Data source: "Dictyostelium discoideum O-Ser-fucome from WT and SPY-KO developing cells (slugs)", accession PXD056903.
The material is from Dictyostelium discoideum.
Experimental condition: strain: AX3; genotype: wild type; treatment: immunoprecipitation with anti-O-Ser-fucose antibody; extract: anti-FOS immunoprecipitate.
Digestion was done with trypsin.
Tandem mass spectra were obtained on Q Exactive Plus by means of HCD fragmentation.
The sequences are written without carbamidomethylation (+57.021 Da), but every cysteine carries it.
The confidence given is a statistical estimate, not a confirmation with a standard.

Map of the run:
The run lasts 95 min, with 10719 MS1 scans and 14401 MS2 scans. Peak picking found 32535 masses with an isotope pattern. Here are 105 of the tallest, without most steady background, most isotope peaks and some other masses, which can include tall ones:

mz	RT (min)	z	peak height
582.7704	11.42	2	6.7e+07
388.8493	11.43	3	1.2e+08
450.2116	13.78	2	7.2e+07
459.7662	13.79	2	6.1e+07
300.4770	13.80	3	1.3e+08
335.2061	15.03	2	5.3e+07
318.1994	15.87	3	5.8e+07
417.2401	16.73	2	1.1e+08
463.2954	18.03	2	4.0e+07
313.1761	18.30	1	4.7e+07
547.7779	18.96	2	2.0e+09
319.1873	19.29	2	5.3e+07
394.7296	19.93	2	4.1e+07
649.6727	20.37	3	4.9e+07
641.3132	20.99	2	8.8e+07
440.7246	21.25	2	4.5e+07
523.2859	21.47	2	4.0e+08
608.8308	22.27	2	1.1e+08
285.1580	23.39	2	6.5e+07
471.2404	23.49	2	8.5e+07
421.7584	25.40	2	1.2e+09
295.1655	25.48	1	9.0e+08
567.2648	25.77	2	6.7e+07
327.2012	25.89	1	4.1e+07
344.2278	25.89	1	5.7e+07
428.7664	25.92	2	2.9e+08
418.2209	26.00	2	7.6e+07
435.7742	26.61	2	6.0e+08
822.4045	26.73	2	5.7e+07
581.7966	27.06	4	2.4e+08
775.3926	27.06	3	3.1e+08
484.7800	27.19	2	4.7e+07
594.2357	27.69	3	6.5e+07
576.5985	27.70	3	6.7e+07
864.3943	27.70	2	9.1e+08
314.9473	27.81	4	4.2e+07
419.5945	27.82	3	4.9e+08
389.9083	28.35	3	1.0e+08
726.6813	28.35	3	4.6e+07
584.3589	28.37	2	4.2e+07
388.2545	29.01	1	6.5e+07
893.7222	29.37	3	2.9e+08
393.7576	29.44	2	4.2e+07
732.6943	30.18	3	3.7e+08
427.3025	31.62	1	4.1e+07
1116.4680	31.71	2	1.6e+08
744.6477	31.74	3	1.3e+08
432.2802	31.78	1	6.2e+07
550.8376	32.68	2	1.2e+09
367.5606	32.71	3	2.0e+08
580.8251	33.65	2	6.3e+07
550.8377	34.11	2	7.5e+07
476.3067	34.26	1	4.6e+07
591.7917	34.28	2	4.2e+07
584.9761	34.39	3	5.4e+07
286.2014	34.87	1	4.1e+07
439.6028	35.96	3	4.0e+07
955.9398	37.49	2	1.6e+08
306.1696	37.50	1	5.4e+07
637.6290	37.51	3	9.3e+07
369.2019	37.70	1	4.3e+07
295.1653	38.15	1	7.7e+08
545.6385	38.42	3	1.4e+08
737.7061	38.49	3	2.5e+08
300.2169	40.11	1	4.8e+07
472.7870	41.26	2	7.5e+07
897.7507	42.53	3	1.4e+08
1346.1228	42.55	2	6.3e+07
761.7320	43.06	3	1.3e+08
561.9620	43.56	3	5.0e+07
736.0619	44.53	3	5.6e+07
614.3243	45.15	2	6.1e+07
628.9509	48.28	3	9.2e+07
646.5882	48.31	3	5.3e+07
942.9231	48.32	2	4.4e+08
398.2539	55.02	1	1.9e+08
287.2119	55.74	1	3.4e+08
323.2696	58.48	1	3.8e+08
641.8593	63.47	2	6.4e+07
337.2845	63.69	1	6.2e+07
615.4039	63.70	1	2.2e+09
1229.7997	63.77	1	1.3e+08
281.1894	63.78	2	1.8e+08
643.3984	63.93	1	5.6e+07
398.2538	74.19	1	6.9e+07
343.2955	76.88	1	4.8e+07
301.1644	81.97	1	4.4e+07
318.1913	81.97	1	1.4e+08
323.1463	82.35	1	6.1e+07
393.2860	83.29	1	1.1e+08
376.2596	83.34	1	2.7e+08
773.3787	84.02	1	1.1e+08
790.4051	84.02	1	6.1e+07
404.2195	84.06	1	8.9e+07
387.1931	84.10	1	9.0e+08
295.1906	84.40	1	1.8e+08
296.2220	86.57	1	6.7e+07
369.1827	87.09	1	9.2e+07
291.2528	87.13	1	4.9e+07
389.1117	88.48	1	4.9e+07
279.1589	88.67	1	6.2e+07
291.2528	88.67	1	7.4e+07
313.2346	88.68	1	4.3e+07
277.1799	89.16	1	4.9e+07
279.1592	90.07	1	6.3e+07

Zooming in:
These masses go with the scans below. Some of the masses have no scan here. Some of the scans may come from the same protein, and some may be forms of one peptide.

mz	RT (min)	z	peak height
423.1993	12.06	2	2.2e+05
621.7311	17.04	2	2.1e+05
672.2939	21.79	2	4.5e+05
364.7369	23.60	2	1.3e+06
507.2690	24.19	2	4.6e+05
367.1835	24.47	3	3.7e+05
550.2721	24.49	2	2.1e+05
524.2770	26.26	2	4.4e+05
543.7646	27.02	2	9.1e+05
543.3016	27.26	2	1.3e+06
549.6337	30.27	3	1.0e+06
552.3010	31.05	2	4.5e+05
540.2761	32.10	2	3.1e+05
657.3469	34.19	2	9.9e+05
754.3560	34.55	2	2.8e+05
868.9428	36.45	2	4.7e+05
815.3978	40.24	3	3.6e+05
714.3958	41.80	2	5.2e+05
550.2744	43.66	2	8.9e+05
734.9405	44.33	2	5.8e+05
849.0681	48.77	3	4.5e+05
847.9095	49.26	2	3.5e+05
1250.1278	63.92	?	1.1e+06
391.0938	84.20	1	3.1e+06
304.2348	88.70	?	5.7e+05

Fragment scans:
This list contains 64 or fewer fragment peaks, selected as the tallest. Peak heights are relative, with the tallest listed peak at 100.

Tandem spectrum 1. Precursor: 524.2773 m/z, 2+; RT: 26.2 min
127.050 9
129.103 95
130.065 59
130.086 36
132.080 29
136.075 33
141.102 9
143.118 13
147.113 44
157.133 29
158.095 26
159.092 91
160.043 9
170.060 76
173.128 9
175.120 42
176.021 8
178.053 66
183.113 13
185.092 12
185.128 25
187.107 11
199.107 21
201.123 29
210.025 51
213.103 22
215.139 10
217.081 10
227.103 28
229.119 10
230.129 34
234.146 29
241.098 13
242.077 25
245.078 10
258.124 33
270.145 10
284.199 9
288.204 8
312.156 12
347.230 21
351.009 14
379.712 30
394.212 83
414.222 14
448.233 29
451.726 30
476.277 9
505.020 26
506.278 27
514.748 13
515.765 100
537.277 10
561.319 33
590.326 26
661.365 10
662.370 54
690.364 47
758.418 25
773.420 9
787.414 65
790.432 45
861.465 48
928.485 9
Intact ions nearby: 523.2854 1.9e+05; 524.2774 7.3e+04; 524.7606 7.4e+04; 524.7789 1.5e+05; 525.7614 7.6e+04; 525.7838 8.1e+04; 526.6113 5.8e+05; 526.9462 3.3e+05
Ions assigned: 147.11 = y1, 234.15 = y2, 347.23 = y3, 476.28 = y4, 662.37 = y6, 790.43 = y7, 861.47 = y8, 258.12 = b2, 129.10 = y1-H2O, 130.09 = y1-NH3, 230.13 = a2, 515.77 = prec-NH3²⁺, 159.09 = imm(W)
Peptide matches: {"WAQSVELSK": "99%"}
Protein: Clathrin heavy chain (chcA, P25870)

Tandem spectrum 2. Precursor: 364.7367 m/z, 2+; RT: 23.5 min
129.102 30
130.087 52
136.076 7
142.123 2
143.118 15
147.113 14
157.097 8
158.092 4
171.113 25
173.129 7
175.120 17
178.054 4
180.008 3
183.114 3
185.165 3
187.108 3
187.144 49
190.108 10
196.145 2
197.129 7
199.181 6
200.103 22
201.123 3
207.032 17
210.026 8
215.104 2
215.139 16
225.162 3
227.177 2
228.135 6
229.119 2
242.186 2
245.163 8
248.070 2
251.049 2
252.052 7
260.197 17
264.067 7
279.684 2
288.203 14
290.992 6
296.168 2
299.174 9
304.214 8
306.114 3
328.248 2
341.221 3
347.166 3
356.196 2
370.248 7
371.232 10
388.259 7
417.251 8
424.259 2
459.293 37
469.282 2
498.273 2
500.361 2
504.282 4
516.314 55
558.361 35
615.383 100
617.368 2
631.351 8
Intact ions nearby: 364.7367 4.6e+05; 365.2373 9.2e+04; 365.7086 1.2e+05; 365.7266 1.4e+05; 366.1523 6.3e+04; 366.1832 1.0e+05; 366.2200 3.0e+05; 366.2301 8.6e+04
Ions assigned: 147.11 = y1, 260.20 = y2, 388.26 = y3, 459.29 = y4, 558.36 = y5, 279.68 = y5²⁺, 615.38 = y6, 171.11 = b2, 341.22 = b4, 469.28 = b5, 129.10 = y1-H2O, 130.09 = y1-NH3, 370.25 = y3-H2O, 371.23 = y3-NH3, 143.12 = a2, 242.19 = a3, 157.10 = internal-GV, 200.10 = internal-AQ, 228.14 = internal-GVA, 299.17 = internal-VAQ, 356.20 = internal-GVAQ
Peptide matches: {"LGVAQLK": "99%"}
Protein: Clathrin heavy chain (chcA, P25870)

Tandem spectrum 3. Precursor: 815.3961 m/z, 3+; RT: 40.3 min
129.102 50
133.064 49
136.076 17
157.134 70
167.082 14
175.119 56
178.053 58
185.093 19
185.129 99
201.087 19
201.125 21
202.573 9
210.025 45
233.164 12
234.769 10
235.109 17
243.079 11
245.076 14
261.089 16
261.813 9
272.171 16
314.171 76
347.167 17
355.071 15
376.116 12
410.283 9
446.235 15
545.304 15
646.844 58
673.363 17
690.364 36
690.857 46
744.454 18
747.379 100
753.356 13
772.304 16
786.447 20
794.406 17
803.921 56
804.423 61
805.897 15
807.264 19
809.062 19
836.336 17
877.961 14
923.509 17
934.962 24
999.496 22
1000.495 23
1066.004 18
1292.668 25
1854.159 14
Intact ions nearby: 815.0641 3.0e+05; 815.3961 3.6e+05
Ions assigned: 175.12 = y1, 347.17 = y3, 446.24 = y4, 545.30 = y5, 673.36 = y6, 786.45 = y7, 923.51 = y8, 1292.67 = y12, 646.84 = y12²⁺, 690.36 = y13²⁺, 747.38 = y14²⁺, 803.92 = y15²⁺, 934.96 = y17²⁺, 999.50 = y18²⁺, 753.36 = y20³⁺, 185.13 = b2, 314.17 = b3, 836.34 = b7, 157.13 = a2, 809.06 = prec-NH3³⁺, 167.08 = internal-SP-H2O, 185.09 = internal-SP, 201.09 = internal-AE, 243.08 = internal-EM-H2O, 245.08 = internal-ED, 261.09 = internal-EM, 376.12 = internal-MED, 804.42 = y15²⁺+i
Peptide matches: {"LAEMEDFINSPNSAHIQVVGDR isolated at M+2": "99%"}
Protein: Clathrin heavy chain (chcA, P25870)

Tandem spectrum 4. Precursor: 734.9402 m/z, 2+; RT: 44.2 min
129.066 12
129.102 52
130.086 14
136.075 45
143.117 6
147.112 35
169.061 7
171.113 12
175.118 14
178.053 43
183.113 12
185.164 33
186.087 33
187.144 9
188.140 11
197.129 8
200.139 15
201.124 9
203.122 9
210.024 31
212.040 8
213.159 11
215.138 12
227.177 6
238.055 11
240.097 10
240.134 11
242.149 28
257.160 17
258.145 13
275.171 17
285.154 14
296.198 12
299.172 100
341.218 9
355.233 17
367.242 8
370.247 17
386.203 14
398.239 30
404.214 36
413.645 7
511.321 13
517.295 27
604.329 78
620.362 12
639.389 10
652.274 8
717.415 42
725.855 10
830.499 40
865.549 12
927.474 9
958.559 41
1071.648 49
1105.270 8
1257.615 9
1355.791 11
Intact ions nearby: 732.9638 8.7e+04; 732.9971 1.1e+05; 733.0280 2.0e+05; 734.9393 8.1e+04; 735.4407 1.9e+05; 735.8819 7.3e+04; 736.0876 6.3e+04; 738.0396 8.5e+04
Ions assigned: 147.11 = y1, 275.17 = y2, 404.21 = y3, 517.30 = y4, 604.33 = y5, 717.42 = y6, 830.50 = y7, 958.56 = y8, 1071.65 = y9, 1355.79 = y12, 171.11 = b2, 299.17 = b3, 398.24 = b4, 511.32 = b5, 639.39 = b6, 865.55 = b8, 129.10 = y1-H2O, 130.09 = y1-NH3, 257.16 = y2-H2O, 258.15 = y2-NH3, 386.20 = y3-H2O, 143.12 = a2, 370.25 = a4, 183.11 = internal-IS-H2O, 185.16 = internal-VL-CO, 186.09 = internal-GQ, 201.12 = internal-IS, 213.16 = internal-VL, 227.18 = internal-LI, 242.15 = internal-LQ, 285.15 = internal-GQV, 341.22 = internal-QVL, 355.23 = internal-LQL
Peptide matches: {"IGQVLQLISIEQK": "99%"}
Protein: Clathrin heavy chain (chcA, P25870)

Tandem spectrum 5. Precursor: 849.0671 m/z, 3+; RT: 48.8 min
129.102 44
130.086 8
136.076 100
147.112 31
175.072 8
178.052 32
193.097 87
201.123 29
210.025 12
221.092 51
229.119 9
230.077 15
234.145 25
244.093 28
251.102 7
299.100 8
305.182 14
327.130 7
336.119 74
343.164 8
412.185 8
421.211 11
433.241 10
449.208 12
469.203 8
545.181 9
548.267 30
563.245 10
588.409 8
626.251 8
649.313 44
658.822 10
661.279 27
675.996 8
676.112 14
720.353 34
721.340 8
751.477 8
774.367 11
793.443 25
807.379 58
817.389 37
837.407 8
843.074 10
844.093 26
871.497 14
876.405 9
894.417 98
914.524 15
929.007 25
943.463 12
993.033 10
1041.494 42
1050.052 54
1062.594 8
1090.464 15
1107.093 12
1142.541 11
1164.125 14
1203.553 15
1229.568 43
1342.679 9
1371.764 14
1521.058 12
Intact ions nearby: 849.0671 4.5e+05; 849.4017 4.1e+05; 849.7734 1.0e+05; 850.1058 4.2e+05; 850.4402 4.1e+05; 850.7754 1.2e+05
Ions assigned: 147.11 = y1, 234.15 = y2, 305.18 = y3, 433.24 = y4, 548.27 = y5, 649.31 = y6, 720.35 = y7, 807.38 = y8, 894.42 = y9, 1041.49 = y10, 1142.54 = y11, 1229.57 = y12, 175.07 = b2, 661.28 = b7, 774.37 = b8, 1090.46 = b11, 1203.55 = b12, 129.10 = y1-H2O, 130.09 = y1-NH3, 876.41 = y9-H2O, 244.09 = b3-H2O, 545.18 = b6-NH3, 843.07 = prec-H2O³⁺, 343.16 = internal-IDN
Peptide matches: {"SSSADNVIDNSLISTFSSATDQASK": "99%"}
Protein: Ragulator complex protein LAMTOR3 homolog (DDB_G0274833, Q86J23)
Apparently also in the isolation window: GYDLNQDGVLTSQEIYYSLLKK, charge 3, m/z 849.77; its peaks: 221.09 = b2, 336.12 = b3, 563.25 = b5, 588.41 = y5, 751.48 = y6

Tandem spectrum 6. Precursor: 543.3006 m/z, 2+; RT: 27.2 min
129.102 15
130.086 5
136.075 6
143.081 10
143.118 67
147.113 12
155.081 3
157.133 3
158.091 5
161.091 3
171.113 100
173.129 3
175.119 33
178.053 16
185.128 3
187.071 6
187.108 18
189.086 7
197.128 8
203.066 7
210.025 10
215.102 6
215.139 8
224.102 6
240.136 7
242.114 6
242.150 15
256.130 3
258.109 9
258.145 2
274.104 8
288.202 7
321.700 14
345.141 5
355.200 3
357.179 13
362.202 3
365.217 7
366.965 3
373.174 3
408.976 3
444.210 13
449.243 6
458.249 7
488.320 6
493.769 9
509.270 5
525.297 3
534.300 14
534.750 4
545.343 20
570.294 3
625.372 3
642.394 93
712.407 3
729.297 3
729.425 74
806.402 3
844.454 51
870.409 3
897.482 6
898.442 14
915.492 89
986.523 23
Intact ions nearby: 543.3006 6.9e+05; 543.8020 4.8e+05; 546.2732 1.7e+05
Ions assigned: 175.12 = y1, 288.20 = y2, 488.32 = y4, 545.34 = y5, 642.39 = y6, 321.70 = y6²⁺, 729.43 = y7, 365.22 = y7²⁺, 844.45 = y8, 915.49 = y9, 458.25 = y9²⁺, 986.52 = y10, 493.77 = y10²⁺, 171.11 = b2, 242.15 = b3, 357.18 = b4, 444.21 = b5, 158.09 = y1-NH3, 625.37 = y6-NH3, 712.41 = y7-NH3, 897.48 = y9-H2O, 449.24 = y9-H2O²⁺, 143.12 = a2, 534.30 = prec-H2O²⁺, 143.08 = internal-AA, 155.08 = internal-PG, 187.07 = internal-AD, 203.07 = internal-DS, 224.10 = internal-SPG-H2O, 240.14 = internal-GSI-H2O, 242.11 = internal-SPG, 258.11 = internal-AAD, 258.15 = internal-GSI, 274.10 = internal-ADS, 345.14 = internal-AADS, 355.20 = internal-PGSI
Peptide matches: {"VAADSPGSILR": "99%"}
Protein: Clathrin heavy chain (chcA, P25870)

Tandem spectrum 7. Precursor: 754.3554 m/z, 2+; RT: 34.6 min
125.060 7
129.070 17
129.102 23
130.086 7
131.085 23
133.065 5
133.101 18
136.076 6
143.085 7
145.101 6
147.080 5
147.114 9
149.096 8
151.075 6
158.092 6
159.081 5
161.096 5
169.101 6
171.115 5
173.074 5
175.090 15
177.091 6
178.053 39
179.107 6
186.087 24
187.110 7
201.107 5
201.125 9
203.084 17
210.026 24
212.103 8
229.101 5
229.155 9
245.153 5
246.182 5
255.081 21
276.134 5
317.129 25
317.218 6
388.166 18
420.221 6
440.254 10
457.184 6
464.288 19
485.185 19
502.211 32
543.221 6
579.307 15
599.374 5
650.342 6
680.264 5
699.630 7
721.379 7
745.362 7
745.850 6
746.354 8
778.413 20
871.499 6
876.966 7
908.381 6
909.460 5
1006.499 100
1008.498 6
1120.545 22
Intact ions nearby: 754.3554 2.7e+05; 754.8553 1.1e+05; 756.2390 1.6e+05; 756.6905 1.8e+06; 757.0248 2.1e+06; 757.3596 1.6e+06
Ions assigned: 147.11 = y1, 246.18 = y2, 317.22 = y3, 464.29 = y4, 579.31 = y5, 650.34 = y6, 721.38 = y7, 778.41 = y8, 909.46 = y9, 1006.50 = y10, 1120.55 = y11, 203.08 = b2, 317.13 = b3, 388.17 = b4, 502.21 = b5, 129.10 = y1-H2O, 130.09 = y1-NH3, 229.16 = y2-NH3, 485.19 = b5-NH3, 175.09 = a2, 745.36 = prec-H2O²⁺, 745.85 = prec-NH3²⁺, 158.09 = internal-AN-CO, 186.09 = internal-AN, 201.11 = internal-PM-CO, 212.10 = internal-NP, 229.10 = internal-PM, 543.22 = internal-PMGAAD, 746.35 = prec-NH3²⁺+i
Peptide matches: {"MANANPMGAADFAVK": "99%"}
Protein: Clathrin heavy chain (chcA, P25870)

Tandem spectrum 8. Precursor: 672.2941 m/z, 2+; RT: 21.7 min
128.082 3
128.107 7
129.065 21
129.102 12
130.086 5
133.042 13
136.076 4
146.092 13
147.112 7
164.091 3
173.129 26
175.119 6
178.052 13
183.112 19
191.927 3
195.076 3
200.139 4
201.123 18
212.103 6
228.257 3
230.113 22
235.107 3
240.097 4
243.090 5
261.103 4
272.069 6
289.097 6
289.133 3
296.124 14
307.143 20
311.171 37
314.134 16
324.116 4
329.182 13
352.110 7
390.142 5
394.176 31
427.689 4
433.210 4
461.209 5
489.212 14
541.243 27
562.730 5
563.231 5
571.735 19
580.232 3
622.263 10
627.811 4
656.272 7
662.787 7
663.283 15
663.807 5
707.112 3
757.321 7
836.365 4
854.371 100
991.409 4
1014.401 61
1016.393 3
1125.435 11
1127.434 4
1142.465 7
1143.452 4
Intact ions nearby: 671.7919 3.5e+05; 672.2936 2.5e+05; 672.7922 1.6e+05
Ions assigned: 147.11 = y1, 307.14 = y2, 394.18 = y3, 541.24 = y4, 656.27 = y5, 757.32 = y6, 854.37 = y7, 427.69 = y7²⁺, 1014.40 = y8, 1142.47 = y9, 571.74 = y9²⁺, 622.26 = y10²⁺, 201.12 = b2, 329.18 = b3, 489.21 = b4, 129.10 = y1-H2O, 130.09 = y1-NH3, 289.13 = y2-H2O, 836.37 = y7-H2O, 1125.44 = y9-NH3, 562.73 = y9-H2O²⁺, 183.11 = b2-H2O, 311.17 = b3-H2O, 173.13 = a2, 662.79 = prec-H2O²⁺, 663.28 = prec-NH3²⁺, 212.10 = internal-TQ-H2O, 230.11 = internal-TQ, 235.11 = internal-FS, 261.10 = internal-QC-CO, 289.10 = internal-QC, 296.12 = internal-PTD-H2O, 314.13 = internal-PTD, 390.14 = internal-TQC, 133.04 = imm(C(cam)), 563.23 = y9-H2O²⁺+i
Peptide matches: {"VTQCPTDFSCK isolated at M+1": "99%"}
Protein: Prespore protein Dp87 (cotD, Q04503)

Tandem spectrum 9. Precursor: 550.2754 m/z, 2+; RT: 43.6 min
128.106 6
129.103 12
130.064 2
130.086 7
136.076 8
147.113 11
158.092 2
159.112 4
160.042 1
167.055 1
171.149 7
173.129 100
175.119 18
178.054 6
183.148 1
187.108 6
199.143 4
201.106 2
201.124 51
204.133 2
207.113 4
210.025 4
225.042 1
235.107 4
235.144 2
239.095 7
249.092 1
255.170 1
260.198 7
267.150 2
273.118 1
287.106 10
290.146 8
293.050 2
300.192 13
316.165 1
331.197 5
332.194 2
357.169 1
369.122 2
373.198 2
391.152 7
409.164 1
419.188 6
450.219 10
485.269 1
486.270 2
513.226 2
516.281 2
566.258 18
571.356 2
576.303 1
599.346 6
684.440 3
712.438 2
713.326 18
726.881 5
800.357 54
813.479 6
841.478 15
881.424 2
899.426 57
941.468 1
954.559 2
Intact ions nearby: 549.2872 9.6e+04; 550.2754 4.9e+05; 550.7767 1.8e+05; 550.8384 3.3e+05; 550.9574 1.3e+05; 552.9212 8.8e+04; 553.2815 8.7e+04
Ions assigned: 175.12 = y1, 290.15 = y2, 419.19 = y3, 566.26 = y4, 713.33 = y5, 357.17 = y5²⁺, 800.36 = y6, 899.43 = y7, 450.22 = y7²⁺, 201.12 = b2, 300.19 = b3, 158.09 = y1-NH3, 273.12 = y2-NH3, 881.42 = y7-H2O, 516.28 = b5-H2O, 173.13 = a2, 159.11 = internal-VS-CO, 187.11 = internal-VS, 207.11 = internal-SF-CO, 235.11 = internal-SF
Peptide matches: {"SIVSFFEDR": "99%"}
Protein: Ragulator complex protein LAMTOR3 homolog (DDB_G0274833, Q86J23)

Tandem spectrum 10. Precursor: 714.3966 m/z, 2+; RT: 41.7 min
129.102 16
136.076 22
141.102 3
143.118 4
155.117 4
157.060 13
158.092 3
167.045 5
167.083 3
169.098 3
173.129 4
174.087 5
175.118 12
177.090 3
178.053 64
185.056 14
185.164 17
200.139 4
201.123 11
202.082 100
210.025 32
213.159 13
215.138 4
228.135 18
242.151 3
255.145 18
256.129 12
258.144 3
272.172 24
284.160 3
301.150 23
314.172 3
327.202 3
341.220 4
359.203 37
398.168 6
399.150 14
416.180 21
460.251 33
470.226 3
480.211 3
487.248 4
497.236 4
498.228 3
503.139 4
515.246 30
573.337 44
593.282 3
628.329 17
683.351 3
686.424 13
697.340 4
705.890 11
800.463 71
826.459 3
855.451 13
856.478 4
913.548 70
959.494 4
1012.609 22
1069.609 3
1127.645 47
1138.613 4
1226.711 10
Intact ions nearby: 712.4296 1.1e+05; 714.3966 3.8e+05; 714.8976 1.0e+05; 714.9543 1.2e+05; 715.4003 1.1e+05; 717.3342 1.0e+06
Ions assigned: 175.12 = y1, 272.17 = y2, 359.20 = y3, 460.25 = y4, 573.34 = y5, 686.42 = y6, 800.46 = y7, 913.55 = y8, 1012.61 = y9, 1127.65 = y10, 1226.71 = y11, 202.08 = b2, 301.15 = b3, 416.18 = b4, 515.25 = b5, 628.33 = b6, 855.45 = b8, 158.09 = y1-NH3, 255.15 = y2-NH3, 185.06 = b2-NH3, 398.17 = b4-H2O, 399.15 = b4-NH3, 497.24 = b5-H2O, 1138.61 = b11-H2O, 174.09 = a2, 487.25 = a5, 705.89 = prec-NH3²⁺, 185.16 = internal-VI-CO, 200.14 = internal-IN-CO, 213.16 = internal-VI, 215.14 = internal-IT, 228.14 = internal-IN, 314.17 = internal-VDV, 327.20 = internal-VIN, 341.22 = internal-INI
Peptide matches: {"SNVDVINIITSPR": "99%"}
Protein: PDZ domain-containing protein (sort1, Q54GL5)

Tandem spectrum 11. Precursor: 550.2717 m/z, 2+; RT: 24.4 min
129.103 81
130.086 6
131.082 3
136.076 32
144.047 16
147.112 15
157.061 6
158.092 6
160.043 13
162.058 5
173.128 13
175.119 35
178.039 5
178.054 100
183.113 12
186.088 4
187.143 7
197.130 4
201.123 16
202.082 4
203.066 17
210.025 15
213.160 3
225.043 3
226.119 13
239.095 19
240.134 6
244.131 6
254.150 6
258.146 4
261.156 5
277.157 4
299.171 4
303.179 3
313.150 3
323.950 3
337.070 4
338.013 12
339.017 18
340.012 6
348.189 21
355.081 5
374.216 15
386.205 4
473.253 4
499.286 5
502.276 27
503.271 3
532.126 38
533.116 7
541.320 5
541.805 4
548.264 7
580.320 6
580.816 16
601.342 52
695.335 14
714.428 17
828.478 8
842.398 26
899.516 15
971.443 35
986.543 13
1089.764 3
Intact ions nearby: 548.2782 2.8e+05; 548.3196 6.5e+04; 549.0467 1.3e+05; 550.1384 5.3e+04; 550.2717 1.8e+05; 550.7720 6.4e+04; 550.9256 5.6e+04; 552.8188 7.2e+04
Ions assigned: 175.12 = y1, 548.26 = y4, 695.34 = y5, 842.40 = y6, 971.44 = y7, 258.15 = b2, 158.09 = y1-NH3, 240.13 = b2-H2O
Peptide matches: {"KEFFCVNR": "90%"}
Protein: Prespore protein Dp87 (cotD, Q04503)

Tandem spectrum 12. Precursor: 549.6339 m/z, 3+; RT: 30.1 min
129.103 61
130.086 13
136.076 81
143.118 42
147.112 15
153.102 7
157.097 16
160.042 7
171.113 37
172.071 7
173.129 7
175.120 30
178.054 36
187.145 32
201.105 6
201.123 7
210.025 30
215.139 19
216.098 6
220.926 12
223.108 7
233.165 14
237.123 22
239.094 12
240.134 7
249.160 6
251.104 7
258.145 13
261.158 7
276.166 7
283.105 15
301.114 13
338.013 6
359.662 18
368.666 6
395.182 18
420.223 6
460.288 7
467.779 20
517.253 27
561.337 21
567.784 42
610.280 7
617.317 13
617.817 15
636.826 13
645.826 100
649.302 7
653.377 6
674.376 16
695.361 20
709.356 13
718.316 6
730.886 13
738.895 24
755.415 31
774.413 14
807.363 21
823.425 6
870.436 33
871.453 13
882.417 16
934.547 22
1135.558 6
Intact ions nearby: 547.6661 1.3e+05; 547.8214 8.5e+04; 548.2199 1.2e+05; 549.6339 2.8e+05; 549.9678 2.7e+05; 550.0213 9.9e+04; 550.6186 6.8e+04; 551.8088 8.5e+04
Ions assigned: 147.11 = y1, 653.38 = y6, 934.55 = y9, 467.78 = y9²⁺, 674.38 = y13²⁺, 738.90 = y14²⁺, 774.41 = y15²⁺, 171.11 = b2, 129.10 = y1-H2O, 130.09 = y1-NH3, 201.12 = y2-NH3, 153.10 = b2-H2O, 143.12 = a2
Peptide matches: {"VAEGNIEPAIHNALAK": "90%"}
Protein: Clathrin heavy chain (chcA, P25870)
Apparently also in the isolation window: YSQGNVSAVGVTYDGHTALTR, charge 4, m/z 549.77; its peaks: 175.12 = y1, 251.10 = b2, 276.17 = y2, 460.29 = y4, 561.34 = y5, 755.42 = y7, 807.36 = b8

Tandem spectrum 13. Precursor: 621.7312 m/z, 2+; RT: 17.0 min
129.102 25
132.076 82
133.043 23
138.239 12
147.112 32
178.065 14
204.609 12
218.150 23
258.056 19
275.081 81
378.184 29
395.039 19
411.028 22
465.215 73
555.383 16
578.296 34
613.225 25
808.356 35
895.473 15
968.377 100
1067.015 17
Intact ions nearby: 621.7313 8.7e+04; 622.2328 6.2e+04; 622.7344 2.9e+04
Ions assigned: 147.11 = y1, 218.15 = y2, 378.18 = y3, 465.22 = y4, 578.30 = y5, 808.36 = y7, 968.38 = y8, 275.08 = b2, 129.10 = y1-H2O, 258.06 = b2-NH3, 613.23 = prec-NH3²⁺, 133.04 = imm(C(cam))
Peptide matches: {"NCCDDLSCAK": "99%"}
Protein: Prespore protein Dp87 (cotD, Q04503)

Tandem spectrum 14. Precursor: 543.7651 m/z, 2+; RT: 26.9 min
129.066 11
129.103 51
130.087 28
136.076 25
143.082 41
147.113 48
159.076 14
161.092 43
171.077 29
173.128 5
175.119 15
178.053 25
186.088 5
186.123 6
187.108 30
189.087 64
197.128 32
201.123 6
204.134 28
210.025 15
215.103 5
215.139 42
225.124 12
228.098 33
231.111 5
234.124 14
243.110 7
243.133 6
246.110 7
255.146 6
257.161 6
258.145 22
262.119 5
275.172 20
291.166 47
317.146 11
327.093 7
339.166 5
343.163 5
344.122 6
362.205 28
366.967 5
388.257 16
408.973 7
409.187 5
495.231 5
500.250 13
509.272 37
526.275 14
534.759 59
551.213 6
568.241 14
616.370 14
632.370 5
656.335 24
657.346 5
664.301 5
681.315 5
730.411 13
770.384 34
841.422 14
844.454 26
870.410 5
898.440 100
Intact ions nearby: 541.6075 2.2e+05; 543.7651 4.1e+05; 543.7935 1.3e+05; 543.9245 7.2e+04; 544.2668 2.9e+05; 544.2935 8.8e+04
Ions assigned: 147.11 = y1, 204.13 = y2, 291.17 = y3, 362.21 = y4, 509.27 = y5, 656.34 = y6, 770.38 = y7, 841.42 = y8, 898.44 = y9, 500.25 = y10²⁺, 189.09 = b2, 246.11 = b3, 317.15 = b4, 129.10 = y1-H2O, 130.09 = y1-NH3, 186.12 = y2-H2O, 187.11 = y2-NH3, 171.08 = b2-H2O, 228.10 = b3-H2O, 161.09 = a2, 534.76 = prec-H2O²⁺, 129.07 = internal-GA, 159.08 = internal-TG, 186.09 = internal-AN, 234.12 = internal-NF-CO, 243.11 = internal-GAN, 262.12 = internal-NF, 409.19 = internal-NFF
Peptide matches: {"STGANFFASGK": "99%"}
Protein: Probable malate dehydrogenase 2, mitochondrial (mdhB, Q54D04)

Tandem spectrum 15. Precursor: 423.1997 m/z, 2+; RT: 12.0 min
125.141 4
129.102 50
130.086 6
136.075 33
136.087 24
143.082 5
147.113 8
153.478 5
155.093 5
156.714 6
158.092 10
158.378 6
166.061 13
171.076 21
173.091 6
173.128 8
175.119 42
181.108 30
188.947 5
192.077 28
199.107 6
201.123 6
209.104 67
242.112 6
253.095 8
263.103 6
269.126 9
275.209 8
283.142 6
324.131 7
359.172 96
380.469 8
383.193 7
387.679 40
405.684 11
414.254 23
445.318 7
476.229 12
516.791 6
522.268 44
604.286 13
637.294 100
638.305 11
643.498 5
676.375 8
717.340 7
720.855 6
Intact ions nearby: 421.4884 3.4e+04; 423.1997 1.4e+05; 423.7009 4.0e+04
Ions assigned: 175.12 = y1, 522.27 = y4, 637.29 = y5, 387.68 = y6²⁺, 209.10 = b2, 324.13 = b3, 158.09 = y1-NH3, 181.11 = a2, 253.10 = internal-HD, 263.10 = internal-DF
Peptide matches: {"AHDFAER": "95%"}
Protein: Clathrin heavy chain (chcA, P25870)

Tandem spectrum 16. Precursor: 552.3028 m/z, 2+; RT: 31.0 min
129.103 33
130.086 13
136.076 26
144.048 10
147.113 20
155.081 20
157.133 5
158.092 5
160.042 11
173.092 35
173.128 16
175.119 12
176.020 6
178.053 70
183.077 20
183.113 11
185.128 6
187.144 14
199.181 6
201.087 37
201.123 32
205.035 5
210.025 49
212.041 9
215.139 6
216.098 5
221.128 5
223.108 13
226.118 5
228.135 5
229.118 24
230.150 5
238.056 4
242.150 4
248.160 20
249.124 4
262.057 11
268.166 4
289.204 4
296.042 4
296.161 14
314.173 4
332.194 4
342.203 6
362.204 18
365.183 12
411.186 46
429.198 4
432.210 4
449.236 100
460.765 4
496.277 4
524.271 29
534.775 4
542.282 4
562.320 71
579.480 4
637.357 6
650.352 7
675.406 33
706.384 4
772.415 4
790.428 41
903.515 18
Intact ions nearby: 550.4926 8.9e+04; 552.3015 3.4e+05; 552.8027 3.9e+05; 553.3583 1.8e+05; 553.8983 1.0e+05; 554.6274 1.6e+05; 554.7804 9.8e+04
Ions assigned: 147.11 = y1, 248.16 = y2, 362.20 = y3, 449.24 = y4, 562.32 = y5, 675.41 = y6, 790.43 = y7, 903.52 = y8, 201.09 = b2, 314.17 = b3, 429.20 = b4, 542.28 = b5, 129.10 = y1-H2O, 130.09 = y1-NH3, 230.15 = y2-H2O, 432.21 = y4-NH3, 772.42 = y7-H2O, 183.08 = b2-H2O, 296.16 = b3-H2O, 411.19 = b4-H2O, 524.27 = b5-H2O, 637.36 = b6-H2O, 173.09 = a2, 157.13 = internal-AL-CO, 173.13 = internal-IS-CO, 183.11 = internal-IS-H2O, 185.13 = internal-AL, 201.12 = internal-IS, 216.10 = internal-NT, 229.12 = internal-LD, 342.20 = internal-LDL
Peptide matches: {"EALDLISNTK": "99%"}
Protein: Calmodulin (DDB_G0291810, Q54E45)

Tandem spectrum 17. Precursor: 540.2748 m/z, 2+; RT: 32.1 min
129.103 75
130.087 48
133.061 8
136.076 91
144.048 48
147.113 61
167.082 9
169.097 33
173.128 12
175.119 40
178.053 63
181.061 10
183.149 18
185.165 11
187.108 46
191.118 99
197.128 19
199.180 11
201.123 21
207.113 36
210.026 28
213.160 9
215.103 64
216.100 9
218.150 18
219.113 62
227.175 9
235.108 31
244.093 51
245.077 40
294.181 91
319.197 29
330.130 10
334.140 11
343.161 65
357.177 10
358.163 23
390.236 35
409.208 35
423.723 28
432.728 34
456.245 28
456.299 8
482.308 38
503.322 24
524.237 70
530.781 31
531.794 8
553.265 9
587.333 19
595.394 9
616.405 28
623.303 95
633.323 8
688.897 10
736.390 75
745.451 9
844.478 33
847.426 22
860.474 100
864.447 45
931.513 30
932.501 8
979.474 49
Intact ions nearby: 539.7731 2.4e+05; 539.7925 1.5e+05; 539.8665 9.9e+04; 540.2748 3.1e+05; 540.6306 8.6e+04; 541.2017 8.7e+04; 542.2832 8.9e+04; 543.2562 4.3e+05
Ions assigned: 147.11 = y1, 294.18 = y2, 409.21 = y3, 524.24 = y4, 623.30 = y5, 736.39 = y6, 864.45 = y7, 432.73 = y7²⁺, 979.47 = y8, 215.10 = b2, 343.16 = b3, 456.25 = b4, 129.10 = y1-H2O, 130.09 = y1-NH3, 847.43 = y7-NH3, 423.72 = y7-H2O²⁺, 187.11 = a2, 330.13 = internal-VDD, 357.18 = internal-DQL
Peptide matches: {"VDQLVDDFK isolated at M+1": "99%"}
Protein: Clathrin heavy chain (chcA, P25870)

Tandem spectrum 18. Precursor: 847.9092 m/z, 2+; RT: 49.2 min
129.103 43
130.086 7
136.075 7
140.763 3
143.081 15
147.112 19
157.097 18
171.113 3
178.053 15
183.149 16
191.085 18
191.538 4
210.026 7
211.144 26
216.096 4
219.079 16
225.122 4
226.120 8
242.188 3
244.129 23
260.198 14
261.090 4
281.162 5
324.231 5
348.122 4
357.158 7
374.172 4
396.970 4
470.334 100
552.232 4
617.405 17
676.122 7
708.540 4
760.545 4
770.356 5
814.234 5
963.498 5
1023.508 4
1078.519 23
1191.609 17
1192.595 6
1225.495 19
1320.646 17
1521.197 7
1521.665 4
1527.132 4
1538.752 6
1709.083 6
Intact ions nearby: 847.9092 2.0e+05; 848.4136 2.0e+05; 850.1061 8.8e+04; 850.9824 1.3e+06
Ions assigned: 147.11 = y1, 260.20 = y2, 470.33 = y4, 617.41 = y5, 963.50 = y8, 1078.52 = y9, 1191.61 = y10, 1320.65 = y11, 157.10 = b2, 244.13 = b3, 1225.50 = b11, 130.09 = y1-NH3, 242.19 = y2-H2O, 226.12 = b3-H2O, 357.16 = b4-H2O, 129.10 = a2, 183.15 = internal-PL-CO, 191.09 = internal-SM-CO, 211.14 = internal-PL, 219.08 = internal-SM, 261.09 = internal-ME, 324.23 = internal-PLL, 348.12 = internal-SME, 374.17 = internal-MEL
Peptide matches: {"GVSMELDDCAFPLLK": "99%"}
Protein: Probable malate dehydrogenase 2, mitochondrial (mdhB, Q54D04)

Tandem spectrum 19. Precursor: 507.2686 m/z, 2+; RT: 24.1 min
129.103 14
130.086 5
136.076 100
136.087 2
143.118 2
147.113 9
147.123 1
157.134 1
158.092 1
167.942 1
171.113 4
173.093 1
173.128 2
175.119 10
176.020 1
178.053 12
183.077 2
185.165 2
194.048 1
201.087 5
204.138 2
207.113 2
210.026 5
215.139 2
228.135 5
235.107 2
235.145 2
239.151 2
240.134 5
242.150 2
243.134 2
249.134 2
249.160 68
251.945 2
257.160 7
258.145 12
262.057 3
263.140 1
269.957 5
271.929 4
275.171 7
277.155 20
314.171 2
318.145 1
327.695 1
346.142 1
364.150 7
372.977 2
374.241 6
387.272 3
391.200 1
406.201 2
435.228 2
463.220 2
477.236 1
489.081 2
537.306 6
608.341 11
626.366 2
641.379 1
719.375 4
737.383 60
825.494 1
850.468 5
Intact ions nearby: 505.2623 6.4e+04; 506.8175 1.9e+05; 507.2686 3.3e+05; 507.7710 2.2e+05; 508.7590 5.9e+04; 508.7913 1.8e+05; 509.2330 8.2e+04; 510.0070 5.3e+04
Ions assigned: 147.11 = y1, 275.17 = y2, 374.24 = y3, 537.31 = y4, 608.34 = y5, 737.38 = y6, 850.47 = y7, 277.16 = b2, 406.20 = b3, 477.24 = b4, 129.10 = y1-H2O, 130.09 = y1-NH3, 257.16 = y2-H2O, 258.15 = y2-NH3, 719.38 = y6-H2O, 249.16 = a2, 173.09 = internal-EA-CO, 183.08 = internal-EA-H2O, 201.09 = internal-EA, 207.11 = internal-AY-CO, 215.14 = internal-IE-CO, 228.14 = internal-VQ, 235.11 = internal-AY, 235.15 = internal-YV-CO, 243.13 = internal-IE, 263.14 = internal-YV, 314.17 = internal-IEA, 346.14 = internal-EAY-H2O, 364.15 = internal-EAY, 391.20 = internal-YVQ, 463.22 = internal-EAYV, 136.08 = imm(Y)
Peptide matches: {"YIEAYVQK": "99%"}
Protein: Clathrin heavy chain (chcA, P25870)

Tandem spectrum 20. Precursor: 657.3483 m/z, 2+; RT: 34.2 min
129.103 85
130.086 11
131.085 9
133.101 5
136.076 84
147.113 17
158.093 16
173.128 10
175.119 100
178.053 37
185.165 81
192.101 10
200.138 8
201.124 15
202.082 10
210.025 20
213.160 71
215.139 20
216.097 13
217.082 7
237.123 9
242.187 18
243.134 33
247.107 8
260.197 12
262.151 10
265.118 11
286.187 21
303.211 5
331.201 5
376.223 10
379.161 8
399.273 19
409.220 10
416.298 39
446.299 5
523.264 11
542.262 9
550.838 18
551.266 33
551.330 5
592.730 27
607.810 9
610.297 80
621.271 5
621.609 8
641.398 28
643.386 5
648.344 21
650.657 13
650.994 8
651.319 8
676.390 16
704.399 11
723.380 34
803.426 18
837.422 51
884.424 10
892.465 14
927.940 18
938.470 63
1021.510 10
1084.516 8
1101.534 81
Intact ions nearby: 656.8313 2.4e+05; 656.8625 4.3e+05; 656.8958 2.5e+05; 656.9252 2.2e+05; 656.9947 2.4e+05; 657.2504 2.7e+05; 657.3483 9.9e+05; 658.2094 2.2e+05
Ions assigned: 175.12 = y1, 262.15 = y2, 409.22 = y3, 523.26 = y4, 610.30 = y5, 723.38 = y6, 837.42 = y7, 938.47 = y8, 1101.53 = y9, 551.27 = y9²⁺, 607.81 = y10²⁺, 213.16 = b2, 376.22 = b3, 704.40 = b6, 158.09 = y1-NH3, 1084.52 = y9-NH3, 542.26 = y9-H2O²⁺, 185.17 = a2, 648.34 = prec-H2O²⁺, 173.13 = internal-IS-CO, 201.12 = internal-IS, 202.08 = internal-SN, 216.10 = internal-TN, 237.12 = internal-YT-CO, 247.11 = internal-YT-H2O, 265.12 = internal-YT, 379.16 = internal-YTN, 136.08 = imm(Y)
Peptide matches: {"VLYTNISNFSR": "99%"}
Protein: Clathrin heavy chain (chcA, P25870)

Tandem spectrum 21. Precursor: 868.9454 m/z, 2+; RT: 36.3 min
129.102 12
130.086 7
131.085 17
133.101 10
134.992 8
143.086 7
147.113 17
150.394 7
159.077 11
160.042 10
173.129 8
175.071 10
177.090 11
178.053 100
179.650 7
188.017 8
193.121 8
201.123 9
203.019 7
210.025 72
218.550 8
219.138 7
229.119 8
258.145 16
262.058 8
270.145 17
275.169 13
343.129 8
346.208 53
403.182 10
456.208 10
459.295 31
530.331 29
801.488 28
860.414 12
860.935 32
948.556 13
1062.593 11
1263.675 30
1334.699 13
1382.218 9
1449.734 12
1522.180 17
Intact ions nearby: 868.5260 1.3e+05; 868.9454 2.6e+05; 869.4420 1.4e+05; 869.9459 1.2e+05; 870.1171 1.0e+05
Ions assigned: 147.11 = y1, 275.17 = y2, 346.21 = y3, 459.30 = y4, 530.33 = y5, 801.49 = y8, 948.56 = y9, 1062.59 = y10, 1263.68 = y12, 1334.70 = y13, 1449.73 = y14, 175.07 = b2, 403.18 = b4, 129.10 = y1-H2O, 130.09 = y1-NH3, 258.15 = y2-NH3, 270.15 = b3-H2O, 456.21 = b5-H2O, 159.08 = internal-GT, 173.13 = internal-SI-CO, 201.12 = internal-SI, 229.12 = internal-ID
Peptide matches: {"SSIDANSNFGTIALAQK": "99%"}
Protein: Clathrin heavy chain (chcA, P25870)

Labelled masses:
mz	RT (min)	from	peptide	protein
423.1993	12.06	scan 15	AHDFAER	chcA
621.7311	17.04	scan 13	NCCDDLSCAK	cotD
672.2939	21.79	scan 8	VTQCPTDFSCK isolated at M+1	cotD
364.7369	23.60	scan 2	LGVAQLK	chcA
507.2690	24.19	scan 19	YIEAYVQK	chcA
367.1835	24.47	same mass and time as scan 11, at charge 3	KEFFCVNR	cotD
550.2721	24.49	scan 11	KEFFCVNR	cotD
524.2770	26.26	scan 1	WAQSVELSK	chcA
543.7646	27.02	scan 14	STGANFFASGK	mdhB
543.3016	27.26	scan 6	VAADSPGSILR	chcA
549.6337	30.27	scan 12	VAEGNIEPAIHNALAK	chcA
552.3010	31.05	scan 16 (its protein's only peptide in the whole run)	EALDLISNTK	Calmodulin (Q54E45) (rests on one peptide)
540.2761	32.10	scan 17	VDQLVDDFK isolated at M+1	chcA
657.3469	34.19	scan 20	VLYTNISNFSR	chcA
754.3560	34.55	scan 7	MANANPMGAADFAVK	chcA
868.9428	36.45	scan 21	SSIDANSNFGTIALAQK	chcA
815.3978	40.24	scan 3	LAEMEDFINSPNSAHIQVVGDR isolated at M+2	chcA
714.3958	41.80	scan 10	SNVDVINIITSPR	sort1
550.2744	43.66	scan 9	SIVSFFEDR	DDB_G0274833
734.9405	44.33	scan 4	IGQVLQLISIEQK	chcA
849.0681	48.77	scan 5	SSSADNVIDNSLISTFSSATDQASK	DDB_G0274833
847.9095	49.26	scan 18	GVSMELDDCAFPLLK	mdhB
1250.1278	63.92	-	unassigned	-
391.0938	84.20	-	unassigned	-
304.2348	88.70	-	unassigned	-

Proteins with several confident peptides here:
- Scans 1, 2, 3, 4, 6, 7, 12, 15, 17, 19, 20 and 21: 12 peptides of Clathrin heavy chain (chcA, P25870). These scans cover residues 84-96, 382-392, 520-534, 800-807, 867-882, 1096-1102, 1112-1118, 1184-1205, 1217-1227, 1483-1499, 1522-1530 and 1611-1619 of its 1694 residues.
- Scans 5 and 9: 2 peptides of Ragulator complex protein LAMTOR3 homolog (DDB_G0274833, Q86J23). These scans cover residues 42-66 and 74-82 of its 132 residues.
- Scans 8, 11 and 13: 3 peptides of Prespore protein Dp87 (cotD, Q04503). These scans cover residues 56-63, 67-76 and 365-375 of its 555 residues.
- Scans 14 and 18: 2 peptides of Probable malate dehydrogenase 2, mitochondrial (mdhB, Q54D04). These scans cover residues 10-20 and 72-86 of its 348 residues.